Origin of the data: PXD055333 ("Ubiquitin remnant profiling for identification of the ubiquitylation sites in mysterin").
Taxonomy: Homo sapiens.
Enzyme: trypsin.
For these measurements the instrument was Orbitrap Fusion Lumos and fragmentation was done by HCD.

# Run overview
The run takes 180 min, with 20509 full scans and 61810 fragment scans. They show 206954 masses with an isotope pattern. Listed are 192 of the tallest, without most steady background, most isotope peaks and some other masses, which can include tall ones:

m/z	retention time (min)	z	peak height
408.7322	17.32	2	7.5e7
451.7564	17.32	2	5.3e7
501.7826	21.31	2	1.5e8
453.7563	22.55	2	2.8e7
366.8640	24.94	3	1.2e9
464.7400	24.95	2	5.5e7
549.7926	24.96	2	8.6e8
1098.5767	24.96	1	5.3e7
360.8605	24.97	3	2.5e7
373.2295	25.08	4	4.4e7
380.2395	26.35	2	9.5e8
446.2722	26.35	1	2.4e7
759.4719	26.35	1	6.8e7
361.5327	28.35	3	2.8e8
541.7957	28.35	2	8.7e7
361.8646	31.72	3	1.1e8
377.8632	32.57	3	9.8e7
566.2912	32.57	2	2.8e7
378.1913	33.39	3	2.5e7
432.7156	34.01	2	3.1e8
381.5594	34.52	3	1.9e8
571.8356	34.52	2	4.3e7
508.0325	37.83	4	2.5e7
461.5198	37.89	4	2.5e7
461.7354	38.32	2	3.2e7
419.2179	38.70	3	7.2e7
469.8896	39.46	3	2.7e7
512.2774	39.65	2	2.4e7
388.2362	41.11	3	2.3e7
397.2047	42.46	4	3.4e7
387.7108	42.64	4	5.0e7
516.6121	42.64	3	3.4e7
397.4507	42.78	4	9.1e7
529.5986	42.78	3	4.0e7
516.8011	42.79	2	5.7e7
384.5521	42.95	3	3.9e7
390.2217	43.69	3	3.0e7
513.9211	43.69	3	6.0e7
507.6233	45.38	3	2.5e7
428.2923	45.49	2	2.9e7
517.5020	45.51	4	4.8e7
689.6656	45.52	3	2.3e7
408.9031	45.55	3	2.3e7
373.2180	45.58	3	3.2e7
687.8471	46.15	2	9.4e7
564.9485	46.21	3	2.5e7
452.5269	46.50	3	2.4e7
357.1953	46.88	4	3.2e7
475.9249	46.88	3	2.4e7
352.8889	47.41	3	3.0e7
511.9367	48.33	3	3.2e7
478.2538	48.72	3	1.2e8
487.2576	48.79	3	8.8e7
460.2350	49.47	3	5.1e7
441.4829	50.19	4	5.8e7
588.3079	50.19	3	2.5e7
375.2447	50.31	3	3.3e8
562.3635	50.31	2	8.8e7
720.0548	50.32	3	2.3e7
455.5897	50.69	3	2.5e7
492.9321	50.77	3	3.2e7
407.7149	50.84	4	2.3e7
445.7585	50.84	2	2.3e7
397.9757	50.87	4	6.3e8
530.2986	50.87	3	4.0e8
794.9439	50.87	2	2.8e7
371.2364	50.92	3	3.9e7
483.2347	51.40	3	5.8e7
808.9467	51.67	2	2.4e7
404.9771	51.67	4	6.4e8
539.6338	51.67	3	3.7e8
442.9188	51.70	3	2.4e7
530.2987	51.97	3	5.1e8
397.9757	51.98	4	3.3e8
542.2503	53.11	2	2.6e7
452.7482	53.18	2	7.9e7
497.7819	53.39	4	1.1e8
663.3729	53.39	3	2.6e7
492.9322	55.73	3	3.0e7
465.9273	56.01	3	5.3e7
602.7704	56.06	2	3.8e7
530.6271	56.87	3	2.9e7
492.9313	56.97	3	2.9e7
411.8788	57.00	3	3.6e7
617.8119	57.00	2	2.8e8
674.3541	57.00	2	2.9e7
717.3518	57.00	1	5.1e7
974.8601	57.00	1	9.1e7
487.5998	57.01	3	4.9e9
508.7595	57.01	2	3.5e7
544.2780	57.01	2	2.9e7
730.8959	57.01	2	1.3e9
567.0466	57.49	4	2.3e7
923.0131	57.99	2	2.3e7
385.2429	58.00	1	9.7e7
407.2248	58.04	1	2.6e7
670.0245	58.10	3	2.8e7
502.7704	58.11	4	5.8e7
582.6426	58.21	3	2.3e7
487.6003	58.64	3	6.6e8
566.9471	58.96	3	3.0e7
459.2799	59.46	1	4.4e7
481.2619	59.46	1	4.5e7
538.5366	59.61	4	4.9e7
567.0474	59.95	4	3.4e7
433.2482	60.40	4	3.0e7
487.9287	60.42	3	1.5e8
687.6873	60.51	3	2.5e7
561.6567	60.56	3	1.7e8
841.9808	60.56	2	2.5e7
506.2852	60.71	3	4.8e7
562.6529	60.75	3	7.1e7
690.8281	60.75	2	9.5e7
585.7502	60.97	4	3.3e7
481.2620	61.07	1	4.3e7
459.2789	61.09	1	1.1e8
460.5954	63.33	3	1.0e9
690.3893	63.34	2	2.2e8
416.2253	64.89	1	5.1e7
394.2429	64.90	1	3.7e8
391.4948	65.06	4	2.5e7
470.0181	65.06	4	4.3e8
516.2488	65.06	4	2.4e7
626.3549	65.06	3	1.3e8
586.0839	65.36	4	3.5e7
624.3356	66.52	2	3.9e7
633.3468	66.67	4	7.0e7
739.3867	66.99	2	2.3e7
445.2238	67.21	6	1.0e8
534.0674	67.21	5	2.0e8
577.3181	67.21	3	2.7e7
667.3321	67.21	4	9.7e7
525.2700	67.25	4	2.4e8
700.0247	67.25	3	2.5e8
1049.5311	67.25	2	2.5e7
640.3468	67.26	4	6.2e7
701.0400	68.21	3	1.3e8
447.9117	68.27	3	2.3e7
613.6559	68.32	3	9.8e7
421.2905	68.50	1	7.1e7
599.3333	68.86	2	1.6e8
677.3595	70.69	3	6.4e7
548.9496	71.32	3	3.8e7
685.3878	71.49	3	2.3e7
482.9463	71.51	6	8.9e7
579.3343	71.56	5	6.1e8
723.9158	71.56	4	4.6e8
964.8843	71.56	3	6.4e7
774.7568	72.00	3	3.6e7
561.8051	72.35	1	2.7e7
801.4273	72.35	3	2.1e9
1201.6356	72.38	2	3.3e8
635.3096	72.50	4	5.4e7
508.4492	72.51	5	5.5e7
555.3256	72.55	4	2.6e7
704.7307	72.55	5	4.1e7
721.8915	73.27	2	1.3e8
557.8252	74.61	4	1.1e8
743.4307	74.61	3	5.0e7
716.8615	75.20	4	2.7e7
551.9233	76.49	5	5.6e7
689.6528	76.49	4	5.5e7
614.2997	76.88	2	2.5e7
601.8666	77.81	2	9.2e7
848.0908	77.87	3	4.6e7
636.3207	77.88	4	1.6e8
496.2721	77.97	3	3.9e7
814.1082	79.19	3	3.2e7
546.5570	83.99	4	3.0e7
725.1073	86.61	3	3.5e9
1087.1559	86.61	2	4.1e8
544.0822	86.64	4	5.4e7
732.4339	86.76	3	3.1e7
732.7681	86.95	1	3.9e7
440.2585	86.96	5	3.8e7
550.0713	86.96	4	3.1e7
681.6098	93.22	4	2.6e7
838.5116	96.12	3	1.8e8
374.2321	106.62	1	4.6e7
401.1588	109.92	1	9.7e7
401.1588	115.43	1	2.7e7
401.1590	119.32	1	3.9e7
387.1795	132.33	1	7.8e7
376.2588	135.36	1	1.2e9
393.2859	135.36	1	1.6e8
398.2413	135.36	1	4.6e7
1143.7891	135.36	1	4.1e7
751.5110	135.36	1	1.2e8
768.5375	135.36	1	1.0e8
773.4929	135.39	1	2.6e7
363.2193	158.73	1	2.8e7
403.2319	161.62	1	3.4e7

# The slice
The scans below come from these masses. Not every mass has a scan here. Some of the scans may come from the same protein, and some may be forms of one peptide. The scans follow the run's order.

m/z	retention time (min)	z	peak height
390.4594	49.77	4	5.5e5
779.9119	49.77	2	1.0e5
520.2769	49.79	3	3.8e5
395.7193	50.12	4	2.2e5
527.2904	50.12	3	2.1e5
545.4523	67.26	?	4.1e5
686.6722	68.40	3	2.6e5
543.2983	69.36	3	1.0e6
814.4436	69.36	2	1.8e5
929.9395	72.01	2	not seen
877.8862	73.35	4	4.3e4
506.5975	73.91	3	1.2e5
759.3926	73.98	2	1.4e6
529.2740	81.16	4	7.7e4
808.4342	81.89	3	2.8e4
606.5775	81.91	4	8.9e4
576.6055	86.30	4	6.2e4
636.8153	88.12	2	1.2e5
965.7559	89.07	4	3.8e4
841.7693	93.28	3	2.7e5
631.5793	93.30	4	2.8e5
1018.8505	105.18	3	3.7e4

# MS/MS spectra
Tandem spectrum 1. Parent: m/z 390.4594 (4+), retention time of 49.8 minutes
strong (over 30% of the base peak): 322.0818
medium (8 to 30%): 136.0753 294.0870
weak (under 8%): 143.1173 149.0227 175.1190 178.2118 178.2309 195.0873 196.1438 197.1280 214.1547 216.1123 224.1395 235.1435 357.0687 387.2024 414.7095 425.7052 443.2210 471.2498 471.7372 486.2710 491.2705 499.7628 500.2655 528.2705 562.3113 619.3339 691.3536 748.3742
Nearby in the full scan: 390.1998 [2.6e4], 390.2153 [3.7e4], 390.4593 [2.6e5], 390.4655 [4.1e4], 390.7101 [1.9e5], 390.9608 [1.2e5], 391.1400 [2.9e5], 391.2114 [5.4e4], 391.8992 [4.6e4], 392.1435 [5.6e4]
Putative peptide: QLYVLGHEAMK(gg)R - 99%
Assignments:
mz,ion
136.0753,immonium Y
175.1190,y1
214.1547,a2
224.1395,b2-H2O
387.2024,b3-H2O
443.2210,y6++
471.7372,y7++
486.2710,b4-H2O
528.2705,y8++
619.3339,y4
748.3742,y5

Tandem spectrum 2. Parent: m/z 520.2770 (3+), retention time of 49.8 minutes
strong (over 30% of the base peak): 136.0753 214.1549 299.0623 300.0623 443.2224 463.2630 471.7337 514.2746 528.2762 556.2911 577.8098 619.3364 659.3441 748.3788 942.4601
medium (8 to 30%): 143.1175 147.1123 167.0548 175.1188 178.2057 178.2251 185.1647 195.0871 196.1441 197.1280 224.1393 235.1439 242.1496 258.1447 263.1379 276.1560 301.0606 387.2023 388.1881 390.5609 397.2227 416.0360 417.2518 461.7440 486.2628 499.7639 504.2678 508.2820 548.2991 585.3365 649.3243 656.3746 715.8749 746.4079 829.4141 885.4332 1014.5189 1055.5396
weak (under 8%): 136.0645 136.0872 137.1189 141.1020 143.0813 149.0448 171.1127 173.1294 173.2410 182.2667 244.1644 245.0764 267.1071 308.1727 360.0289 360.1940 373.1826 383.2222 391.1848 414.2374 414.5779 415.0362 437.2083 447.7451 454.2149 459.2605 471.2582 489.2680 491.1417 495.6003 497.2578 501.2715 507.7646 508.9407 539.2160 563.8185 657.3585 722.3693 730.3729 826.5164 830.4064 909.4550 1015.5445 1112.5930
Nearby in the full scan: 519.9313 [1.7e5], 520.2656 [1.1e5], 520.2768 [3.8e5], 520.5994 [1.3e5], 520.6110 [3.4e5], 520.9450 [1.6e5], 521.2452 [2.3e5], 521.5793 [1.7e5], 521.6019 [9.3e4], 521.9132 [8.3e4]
The same neutral mass as scan 1, in a different charge state and at about the same time. Recurring here: scan 1's y1, y4, y5, y6++, y7++ and y8++.
Putative peptide: QLYVLGHEAMK(gg)R - 99%
Assignments:
mz,ion
136.0753,immonium Y
143.1175,LG-CO internal
171.1127,LG internal
175.1188,y1
195.0871,GH internal
214.1549,a2
224.1393,b2-H2O
235.1439,YV-CO internal
242.1496,b2
263.1379,YV internal
267.1071,HE internal
308.1727,LGH internal
387.2023,b3-H2O
388.1881,b3-NH3
397.2227,b7-H2O++
443.2224,y6++
461.7440,b8-H2O++
471.7337,y7++
497.2578,b9-H2O++
514.2746,precursor-H2O+++
528.2762,y8++
548.2991,y3
577.8098,y9++
619.3364,y4
656.3746,b6-H2O
657.3585,b6-NH3
659.3441,y10++
730.3729,y5-H2O
748.3788,y5
885.4332,y6
942.4601,y7
1055.5396,y8

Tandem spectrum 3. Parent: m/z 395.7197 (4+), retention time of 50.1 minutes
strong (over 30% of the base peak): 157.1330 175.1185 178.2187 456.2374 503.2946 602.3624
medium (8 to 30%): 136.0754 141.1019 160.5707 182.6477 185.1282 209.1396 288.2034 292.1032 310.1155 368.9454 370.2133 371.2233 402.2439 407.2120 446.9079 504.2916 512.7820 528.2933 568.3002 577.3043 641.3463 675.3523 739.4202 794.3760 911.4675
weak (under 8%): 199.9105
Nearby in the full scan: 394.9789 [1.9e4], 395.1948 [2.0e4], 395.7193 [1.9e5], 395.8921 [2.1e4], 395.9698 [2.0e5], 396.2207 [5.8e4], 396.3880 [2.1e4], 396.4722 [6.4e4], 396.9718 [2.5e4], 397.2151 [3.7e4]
Putative peptide: AIK(gg)ELGDHVTNLR - 99%
Assignments:
mz,ion
157.1330,a2
175.1185,y1
185.1282,b2
288.2034,y2
310.1155,GDH internal
370.2133,y6++
402.2439,y3
456.2374,y8++
503.2946,y4
512.7820,y9++
568.3002,y10-H2O++
577.3043,y10++
602.3624,y5
739.4202,y6
911.4675,y8

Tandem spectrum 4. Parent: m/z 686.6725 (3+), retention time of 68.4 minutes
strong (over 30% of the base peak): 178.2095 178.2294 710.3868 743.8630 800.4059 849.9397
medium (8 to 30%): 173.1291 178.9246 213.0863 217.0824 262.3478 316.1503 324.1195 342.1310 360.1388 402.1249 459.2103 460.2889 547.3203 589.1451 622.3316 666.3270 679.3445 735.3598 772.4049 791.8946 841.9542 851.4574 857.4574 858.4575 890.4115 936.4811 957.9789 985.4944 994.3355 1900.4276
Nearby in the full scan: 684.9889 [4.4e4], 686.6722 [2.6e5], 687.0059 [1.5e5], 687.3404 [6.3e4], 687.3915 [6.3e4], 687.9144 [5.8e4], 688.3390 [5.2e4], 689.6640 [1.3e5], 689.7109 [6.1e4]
Putative peptide: (ac)-TSEVIEDEKQFYSK(gg)AK - 55% or (ac)-TSEVIEDEKQFYSKAK(gg) - 40%
The site of the modification is ambiguous.
Assignments (best match):
mz,ion
213.0863,b2-H2O
217.0824,SE internal
316.1503,SEV internal
342.1310,b3-H2O
360.1388,b3
459.2103,b4
460.2889,y3
547.3203,y4
679.3445,y10++
710.3868,y5
743.8630,y11++
791.8946,y12-NH3++
800.4059,y12++
849.9397,y13++
857.4574,y6
957.9789,y15++

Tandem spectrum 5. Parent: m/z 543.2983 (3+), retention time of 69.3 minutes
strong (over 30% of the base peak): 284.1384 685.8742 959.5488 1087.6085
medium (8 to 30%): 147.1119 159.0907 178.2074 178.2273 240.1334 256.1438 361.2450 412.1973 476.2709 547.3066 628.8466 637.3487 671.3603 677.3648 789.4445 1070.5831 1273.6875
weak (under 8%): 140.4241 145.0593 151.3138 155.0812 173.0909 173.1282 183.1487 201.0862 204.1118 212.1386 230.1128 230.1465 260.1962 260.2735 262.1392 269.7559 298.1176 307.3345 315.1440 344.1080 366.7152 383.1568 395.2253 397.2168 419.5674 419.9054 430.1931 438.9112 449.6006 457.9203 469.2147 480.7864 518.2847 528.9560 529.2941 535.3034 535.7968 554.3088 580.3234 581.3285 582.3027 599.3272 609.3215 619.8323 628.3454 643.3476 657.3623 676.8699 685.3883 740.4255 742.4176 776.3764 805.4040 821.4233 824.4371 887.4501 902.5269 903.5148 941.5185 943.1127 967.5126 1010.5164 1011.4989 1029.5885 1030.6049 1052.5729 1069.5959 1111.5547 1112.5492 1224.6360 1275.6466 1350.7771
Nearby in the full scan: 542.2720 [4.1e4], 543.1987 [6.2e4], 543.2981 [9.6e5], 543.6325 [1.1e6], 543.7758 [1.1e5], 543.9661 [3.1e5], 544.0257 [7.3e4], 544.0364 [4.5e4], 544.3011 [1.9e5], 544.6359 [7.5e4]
Putative peptide: GSLPWQGLK(gg)ADTLK - 99%
Assignments:
mz,ion
145.0593,b2
147.1119,y1
159.0907,immonium W
230.1465,a3
240.1334,b3-H2O
256.1438,PW-CO internal
260.1962,y2
284.1384,PW internal
315.1440,WQ internal
361.2450,y3
395.2253,y6++
412.1973,PWQ internal
469.2147,PWQG internal
476.2709,y4
529.2941,y5-H2O
535.3034,y9-H2O++
535.7968,y9-NH3++
547.3066,y5
582.3027,PWQGL internal
628.3454,y10-H2O++
637.3487,y10++
676.8699,y11-H2O++
677.3648,y11-NH3++
685.8742,y11++
742.4176,y12++
789.4445,y6
821.4233,b8-H2O
824.4371,PWQGLK(gg) internal
902.5269,y7
959.5488,y8
1069.5959,y9-H2O
1070.5831,y9-NH3
1087.6085,y9
1273.6875,y10

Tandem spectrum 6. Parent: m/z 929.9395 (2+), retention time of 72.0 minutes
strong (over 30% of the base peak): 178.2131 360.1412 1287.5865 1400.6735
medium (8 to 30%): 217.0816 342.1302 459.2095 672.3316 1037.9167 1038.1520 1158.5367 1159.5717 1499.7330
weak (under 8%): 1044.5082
Putative peptide: (ac)-TSEVIEDEK(gg)QFYSK - 90%
Assignments:
mz,ion
217.0816,SE internal
342.1302,b3-H2O
360.1412,b3
459.2095,b4
672.3316,y5
1158.5367,y8
1287.5865,y9
1400.6735,y10
1499.7330,y11

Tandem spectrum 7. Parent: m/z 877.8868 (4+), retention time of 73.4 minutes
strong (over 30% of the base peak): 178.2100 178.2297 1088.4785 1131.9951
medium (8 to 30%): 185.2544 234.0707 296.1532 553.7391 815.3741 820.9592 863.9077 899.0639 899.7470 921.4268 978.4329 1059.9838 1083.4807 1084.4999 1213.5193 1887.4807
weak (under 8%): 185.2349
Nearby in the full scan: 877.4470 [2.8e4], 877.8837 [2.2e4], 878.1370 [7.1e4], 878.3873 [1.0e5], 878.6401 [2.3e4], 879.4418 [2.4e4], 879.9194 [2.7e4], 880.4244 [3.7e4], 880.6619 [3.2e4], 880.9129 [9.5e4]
Putative peptide: NVHTTDFPGNYSGYDDAWDQDRFEK(gg)NFR - 60%
Assignments:
mz,ion
815.3741,b7
978.4329,y14++
1059.9838,y15++
1083.4807,b10
1088.4785,y16++
1131.9951,y17++
1213.5193,y18++

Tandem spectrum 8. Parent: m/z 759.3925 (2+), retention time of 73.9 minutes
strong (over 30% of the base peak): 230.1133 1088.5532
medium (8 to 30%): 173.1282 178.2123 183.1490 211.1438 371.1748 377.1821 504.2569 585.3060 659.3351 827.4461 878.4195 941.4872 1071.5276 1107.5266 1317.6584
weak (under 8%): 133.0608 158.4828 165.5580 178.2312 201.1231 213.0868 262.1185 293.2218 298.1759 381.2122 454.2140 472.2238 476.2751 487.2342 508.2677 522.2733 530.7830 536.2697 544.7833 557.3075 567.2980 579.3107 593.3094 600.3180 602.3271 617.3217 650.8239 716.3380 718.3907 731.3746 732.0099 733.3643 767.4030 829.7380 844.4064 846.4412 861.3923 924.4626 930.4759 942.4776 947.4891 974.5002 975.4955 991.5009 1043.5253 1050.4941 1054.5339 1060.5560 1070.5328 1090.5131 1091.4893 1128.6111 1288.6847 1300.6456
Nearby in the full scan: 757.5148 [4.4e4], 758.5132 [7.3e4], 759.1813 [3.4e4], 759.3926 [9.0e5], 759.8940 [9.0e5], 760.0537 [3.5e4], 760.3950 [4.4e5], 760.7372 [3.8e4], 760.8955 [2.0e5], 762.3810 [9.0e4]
Putative peptide: SIPIC(cam)TLK(gg)NFPN - 99%
Assignments:
mz,ion
133.0608,y1
173.1282,a2
183.1490,IP-CO internal
201.1231,b2
211.1438,IP internal
213.0868,y2-NH3
230.1133,y2
262.1185,NF internal
298.1759,b3
371.1748,PIC(cam) internal
377.1821,y3
472.2238,PIC(cam)T internal
504.2569,K(gg)NF internal
585.3060,PIC(cam)TL internal
650.8239,y10-NH3++
659.3351,y10++
716.3380,y5-NH3
733.3643,y5
827.4461,PIC(cam)TLK(gg) internal
846.4412,y6
930.4759,y7-NH3
947.4891,y7
1107.5266,y8
1300.6456,y10-NH3
1317.6584,y10

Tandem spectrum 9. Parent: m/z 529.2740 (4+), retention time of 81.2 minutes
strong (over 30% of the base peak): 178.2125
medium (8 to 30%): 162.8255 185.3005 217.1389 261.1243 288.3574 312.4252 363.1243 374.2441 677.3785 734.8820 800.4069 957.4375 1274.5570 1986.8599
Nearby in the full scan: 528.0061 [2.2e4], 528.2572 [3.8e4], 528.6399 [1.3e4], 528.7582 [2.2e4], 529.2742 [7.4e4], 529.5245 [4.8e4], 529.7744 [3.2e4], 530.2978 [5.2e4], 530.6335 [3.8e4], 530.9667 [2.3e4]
Putative peptide: QSSVLMDNMK(gg)HLLELNK - 85%
Assignments:
mz,ion
374.2441,y3
677.3785,y10++
734.8820,y11++
800.4069,y12++

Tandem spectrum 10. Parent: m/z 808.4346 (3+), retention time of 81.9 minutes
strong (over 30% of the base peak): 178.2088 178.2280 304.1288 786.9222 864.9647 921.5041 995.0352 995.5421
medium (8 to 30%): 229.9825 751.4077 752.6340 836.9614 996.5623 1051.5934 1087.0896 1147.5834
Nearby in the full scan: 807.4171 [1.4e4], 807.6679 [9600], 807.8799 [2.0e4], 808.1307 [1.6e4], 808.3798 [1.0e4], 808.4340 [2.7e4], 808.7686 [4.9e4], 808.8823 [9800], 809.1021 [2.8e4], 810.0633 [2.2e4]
Putative peptide: YSALFLGVAYGATRYNYLKPR - 90%
Assignments:
mz,ion
304.1288,b3-H2O
751.4077,y12++
786.9222,y13++
864.9647,y15++
921.5041,y16++
995.0352,y17++
995.5421,y17++ 13C
1051.5934,y18++
1087.0896,y19++

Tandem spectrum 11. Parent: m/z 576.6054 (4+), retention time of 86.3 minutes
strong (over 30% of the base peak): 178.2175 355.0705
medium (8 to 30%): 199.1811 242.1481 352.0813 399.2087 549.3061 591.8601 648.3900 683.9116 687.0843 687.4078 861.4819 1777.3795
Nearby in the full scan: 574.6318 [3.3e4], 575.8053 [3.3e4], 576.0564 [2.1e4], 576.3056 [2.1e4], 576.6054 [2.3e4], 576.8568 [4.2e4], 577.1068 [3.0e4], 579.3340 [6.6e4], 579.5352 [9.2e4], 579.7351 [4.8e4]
Putative peptide: LLQLLNK(gg)ALPC(cam)ITRPVVLK - 60%
Assignments:
mz,ion
199.1811,a2
591.8601,y10++
648.3900,y11++
683.9116,y12++

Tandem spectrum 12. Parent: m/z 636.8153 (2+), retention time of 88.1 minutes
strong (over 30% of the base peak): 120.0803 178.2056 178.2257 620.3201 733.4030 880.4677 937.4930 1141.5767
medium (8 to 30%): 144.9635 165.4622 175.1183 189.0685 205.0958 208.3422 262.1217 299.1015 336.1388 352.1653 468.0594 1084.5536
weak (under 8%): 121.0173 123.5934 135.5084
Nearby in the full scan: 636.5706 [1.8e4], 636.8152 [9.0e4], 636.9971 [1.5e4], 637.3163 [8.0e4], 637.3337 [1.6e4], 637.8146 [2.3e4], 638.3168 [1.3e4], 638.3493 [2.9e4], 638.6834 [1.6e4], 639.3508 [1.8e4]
Putative peptide: MGFGFISMINR - 99%
Assignments:
mz,ion
120.0803,immonium F
175.1183,y1
189.0685,b2
205.0958,GF internal
336.1388,b3
352.1653,FGF internal
620.3201,y5
733.4030,y6
880.4677,y7
937.4930,y8
1084.5536,y9
1141.5767,y10

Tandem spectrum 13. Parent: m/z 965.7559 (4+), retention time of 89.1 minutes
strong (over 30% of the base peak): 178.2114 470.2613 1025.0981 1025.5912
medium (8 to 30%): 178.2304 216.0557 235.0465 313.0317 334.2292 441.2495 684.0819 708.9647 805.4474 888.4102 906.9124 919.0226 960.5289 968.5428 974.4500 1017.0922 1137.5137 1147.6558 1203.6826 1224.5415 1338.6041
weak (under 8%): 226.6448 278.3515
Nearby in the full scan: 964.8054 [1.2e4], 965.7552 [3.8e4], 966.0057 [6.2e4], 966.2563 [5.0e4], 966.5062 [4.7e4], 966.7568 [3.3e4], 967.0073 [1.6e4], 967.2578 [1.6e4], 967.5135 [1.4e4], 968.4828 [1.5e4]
Putative peptide: K(gg)PLLESGTLGTKGNVQVVIPFLTESYSSSQDPPEK - 50% or KPLLESGTLGTK(gg)GNVQVVIPFLTESYSSSQDPPEK - 40%
The site of the modification is ambiguous.
Assignments (best match):
mz,ion
441.2495,NVQV internal
470.2613,y4
805.4474,b15++
919.0226,b17++
968.5428,b18++
974.4500,y9
1025.0981,b19++
1025.5912,b19++ 13C
1137.5137,y10
1203.6826,b22++
1224.5415,y11

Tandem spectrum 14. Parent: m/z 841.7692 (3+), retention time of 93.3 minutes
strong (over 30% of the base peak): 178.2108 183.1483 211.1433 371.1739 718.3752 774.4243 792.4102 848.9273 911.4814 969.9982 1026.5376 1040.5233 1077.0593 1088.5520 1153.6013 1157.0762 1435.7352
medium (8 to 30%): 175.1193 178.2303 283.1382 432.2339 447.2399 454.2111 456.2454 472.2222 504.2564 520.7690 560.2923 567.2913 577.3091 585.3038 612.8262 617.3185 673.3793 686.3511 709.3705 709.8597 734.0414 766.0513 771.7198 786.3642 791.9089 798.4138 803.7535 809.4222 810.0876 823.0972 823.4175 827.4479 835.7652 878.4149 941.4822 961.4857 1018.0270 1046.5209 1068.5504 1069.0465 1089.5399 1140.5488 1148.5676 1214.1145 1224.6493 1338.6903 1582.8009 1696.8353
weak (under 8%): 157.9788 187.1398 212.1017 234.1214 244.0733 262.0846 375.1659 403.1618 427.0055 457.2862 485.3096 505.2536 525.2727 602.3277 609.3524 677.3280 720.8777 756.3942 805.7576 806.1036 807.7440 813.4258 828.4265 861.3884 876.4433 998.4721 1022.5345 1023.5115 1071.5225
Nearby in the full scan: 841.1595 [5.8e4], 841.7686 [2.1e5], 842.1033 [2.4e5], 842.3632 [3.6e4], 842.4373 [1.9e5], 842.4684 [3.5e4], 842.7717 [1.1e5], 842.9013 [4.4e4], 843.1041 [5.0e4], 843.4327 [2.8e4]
Putative peptide: PIC(cam)TLK(gg)NFPNAIEHTLQWAR - 99%
Assignments:
mz,ion
175.1193,y1
183.1483,a2
211.1433,b2
212.1017,PN internal
244.0733,C(cam)T-H2O internal
262.0846,C(cam)T internal
283.1382,PNA internal
371.1739,b3
375.1659,IC(cam)T internal
432.2339,y3
447.2399,y7-H2O++
454.2111,b4-H2O
456.2454,y7++
472.2222,b4
504.2564,K(gg)NF internal
520.7690,y8++
560.2923,y4
567.2913,b5-H2O
577.3091,y9++
585.3038,b5
612.8262,y10++
673.3793,y5
677.3280,b11-NH3++
709.3705,y12-H2O++
709.8597,y12-NH3++
718.3752,y12++
771.7198,y18+++
774.4243,y6
791.9089,y13++
792.4102,y13++ 13C
809.4222,b6-H2O
827.4479,b6
835.7652,precursor-H2O+++
848.9273,y14++
911.4814,y7
941.4822,b7
961.4857,y15-NH3++
969.9982,y15++
1018.0270,y16-NH3++
1023.5115,y8-NH3
1026.5376,y16++
1040.5233,y8
1046.5209,b17++
1068.5504,y17-NH3++
1069.0465,y17-NH3++ 13C
1071.5225,b8-NH3
1077.0593,y17++
1088.5520,b8
1148.5676,y18-NH3++
1153.6013,y9
1157.0762,y18++
1224.6493,y10
1338.6903,y11
1435.7352,y12
1582.8009,y13
1696.8353,y14

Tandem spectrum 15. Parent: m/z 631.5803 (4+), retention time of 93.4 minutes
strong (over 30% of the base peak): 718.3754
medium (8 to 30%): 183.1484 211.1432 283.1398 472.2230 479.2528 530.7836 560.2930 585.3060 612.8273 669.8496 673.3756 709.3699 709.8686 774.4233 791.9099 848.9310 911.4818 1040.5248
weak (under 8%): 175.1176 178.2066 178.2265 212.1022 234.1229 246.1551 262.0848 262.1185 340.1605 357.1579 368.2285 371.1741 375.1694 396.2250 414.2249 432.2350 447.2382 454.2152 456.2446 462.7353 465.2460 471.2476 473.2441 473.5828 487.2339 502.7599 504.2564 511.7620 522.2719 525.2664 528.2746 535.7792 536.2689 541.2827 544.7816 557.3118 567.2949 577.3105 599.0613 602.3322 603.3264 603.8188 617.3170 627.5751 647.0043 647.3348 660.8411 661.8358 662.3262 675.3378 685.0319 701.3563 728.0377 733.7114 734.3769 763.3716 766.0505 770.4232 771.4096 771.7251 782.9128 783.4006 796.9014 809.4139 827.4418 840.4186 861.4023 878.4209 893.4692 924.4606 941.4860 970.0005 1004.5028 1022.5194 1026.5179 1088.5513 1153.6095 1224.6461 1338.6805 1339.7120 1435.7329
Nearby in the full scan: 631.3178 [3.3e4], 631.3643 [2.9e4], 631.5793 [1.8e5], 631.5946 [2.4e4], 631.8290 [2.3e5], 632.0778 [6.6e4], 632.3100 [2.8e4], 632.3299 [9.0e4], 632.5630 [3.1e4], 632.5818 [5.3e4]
Same neutral mass as scan 14, at another charge and at about the same time. Recurring here: scan 14's y10++, y11, y12, y12++, y13++, y14++, y15++ and y18+++.
Putative peptide: PIC(cam)TLK(gg)NFPNAIEHTLQWAR - 99%
Assignments:
mz,ion
175.1176,y1
183.1484,a2
211.1432,b2
212.1022,PN internal
234.1229,NF-CO internal
246.1551,y2
262.0848,C(cam)T internal
262.1185,NF internal
283.1398,PNA internal
357.1579,IC(cam)T-H2O internal
371.1741,b3
375.1694,IC(cam)T internal
396.2250,PNAI internal
414.2249,b6++
432.2350,y3
447.2382,y7-H2O++
454.2152,b4-H2O
456.2446,y7++
462.7353,b7-NH3++
471.2476,b7++
472.2230,b4
479.2528,y12+++
504.2564,K(gg)NF internal
511.7620,y8-H2O++
525.2664,PNAIE internal
528.2746,y13+++
535.7792,b8-H2O++
536.2689,b8-NH3++
544.7816,b8++
557.3118,a5
560.2930,y4
567.2949,b5-H2O
577.3105,y9++
585.3060,b5
603.8188,y10-H2O++
612.8273,y10++
647.0043,y15+++
647.3348,y15+++ 13C
660.8411,y11-H2O++
662.3262,PNAIEH internal
669.8496,y11++
673.3756,y5
709.3699,y12-H2O++
709.8686,y12-NH3++
718.3754,y12++
771.7251,y18+++
774.4233,y6
783.4006,y13-NH3++
791.9099,y13++
809.4139,y19+++
827.4418,b6
840.4186,y14-NH3++
848.9310,y14++
893.4692,y7-H2O
911.4818,y7
924.4606,b7-NH3
941.4860,b7
970.0005,y15++
1022.5194,y8-H2O
1040.5248,y8
1088.5513,b8
1153.6095,y9
1224.6461,y10
1338.6805,y11
1435.7329,y12

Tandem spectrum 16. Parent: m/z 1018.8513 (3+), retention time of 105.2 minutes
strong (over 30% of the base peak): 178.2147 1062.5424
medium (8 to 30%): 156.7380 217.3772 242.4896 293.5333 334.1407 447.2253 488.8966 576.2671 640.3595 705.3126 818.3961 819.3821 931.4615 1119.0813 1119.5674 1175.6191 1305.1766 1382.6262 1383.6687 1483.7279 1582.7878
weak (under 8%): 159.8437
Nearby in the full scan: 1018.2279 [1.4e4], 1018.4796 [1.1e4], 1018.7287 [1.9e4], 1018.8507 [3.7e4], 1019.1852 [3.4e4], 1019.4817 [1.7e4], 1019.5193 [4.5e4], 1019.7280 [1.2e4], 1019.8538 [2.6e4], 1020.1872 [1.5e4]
Putative peptide: (ac)-SGFLEELLGEK(gg)LVTGGGEEVDVHSLGAR - 90%
Assignments:
mz,ion
334.1407,b3
447.2253,b4
576.2671,b5
640.3595,y6
705.3126,b6
818.3961,b7
1062.5424,y20++
1119.0813,y21++
1175.6191,y22++
1483.7279,y15
1582.7878,y16

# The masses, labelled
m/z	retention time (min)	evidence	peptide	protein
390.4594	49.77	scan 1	QLYVLGHEAMK(gg)R	UBA1
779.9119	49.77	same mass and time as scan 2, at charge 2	QLYVLGHEAMK(gg)R	UBA1
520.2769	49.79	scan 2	QLYVLGHEAMK(gg)R	UBA1
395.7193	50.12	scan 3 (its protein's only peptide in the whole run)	AIK(gg)ELGDHVTNLR	FTH1 (rests on one peptide)
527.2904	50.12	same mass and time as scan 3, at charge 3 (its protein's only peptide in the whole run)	AIK(gg)ELGDHVTNLR	FTH1 (rests on one peptide)
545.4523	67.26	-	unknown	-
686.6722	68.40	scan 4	(ac)-TSEVIEDEKQFYSK(gg)AK (site uncertain)	NTMT1
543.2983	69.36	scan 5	GSLPWQGLK(gg)ADTLK	CSNK1G1 (or a close relative)
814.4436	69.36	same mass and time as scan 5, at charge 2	GSLPWQGLK(gg)ADTLK	CSNK1G1 (or a close relative)
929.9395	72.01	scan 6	(ac)-TSEVIEDEK(gg)QFYSK	NTMT1
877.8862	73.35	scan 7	NVHTTDFPGNYSGYDDAWDQDRFEK(gg)NFR (uncertain)	POLR1C, if the peptide is right
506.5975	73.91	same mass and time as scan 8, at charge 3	SIPIC(cam)TLK(gg)NFPN	UBA1
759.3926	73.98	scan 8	SIPIC(cam)TLK(gg)NFPN	UBA1
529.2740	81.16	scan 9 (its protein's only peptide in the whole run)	QSSVLMDNMK(gg)HLLELNK	CENPH (rests on one peptide)
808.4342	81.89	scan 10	YSALFLGVAYGATRYNYLKPR	ATP5ME
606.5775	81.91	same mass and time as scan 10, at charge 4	YSALFLGVAYGATRYNYLKPR	ATP5ME
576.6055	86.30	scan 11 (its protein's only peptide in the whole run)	LLQLLNK(gg)ALPC(cam)ITRPVVLK (uncertain)	PLCXD1, if the peptide is right (rests on one peptide)
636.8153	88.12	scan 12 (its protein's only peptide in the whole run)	MGFGFISMINR	LIN28B (rests on one peptide)
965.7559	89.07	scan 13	K(gg)PLLESGTLGTKGNVQVVIPFLTESYSSSQDPPEK (site uncertain)	UBA1
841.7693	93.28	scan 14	PIC(cam)TLK(gg)NFPNAIEHTLQWAR	UBA1
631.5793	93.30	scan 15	PIC(cam)TLK(gg)NFPNAIEHTLQWAR	UBA1
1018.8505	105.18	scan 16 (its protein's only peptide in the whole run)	(ac)-SGFLEELLGEK(gg)LVTGGGEEVDVHSLGAR	NXN (rests on one peptide)

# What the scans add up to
- Scans 1, 2, 8, 13, 14 and 15: 4 peptides of Ubiquitin-like modifier-activating enzyme 1 (UBA1, P22314). These scans cover residues 58-69 and 593-649 of its 1058 residues.
- Scans 4 and 6: 2 peptides of N-terminal Xaa-Pro-Lys N-methyltransferase 1 (NTMT1, Q9BV86). These scans cover residues 2-17 of its 223 residues.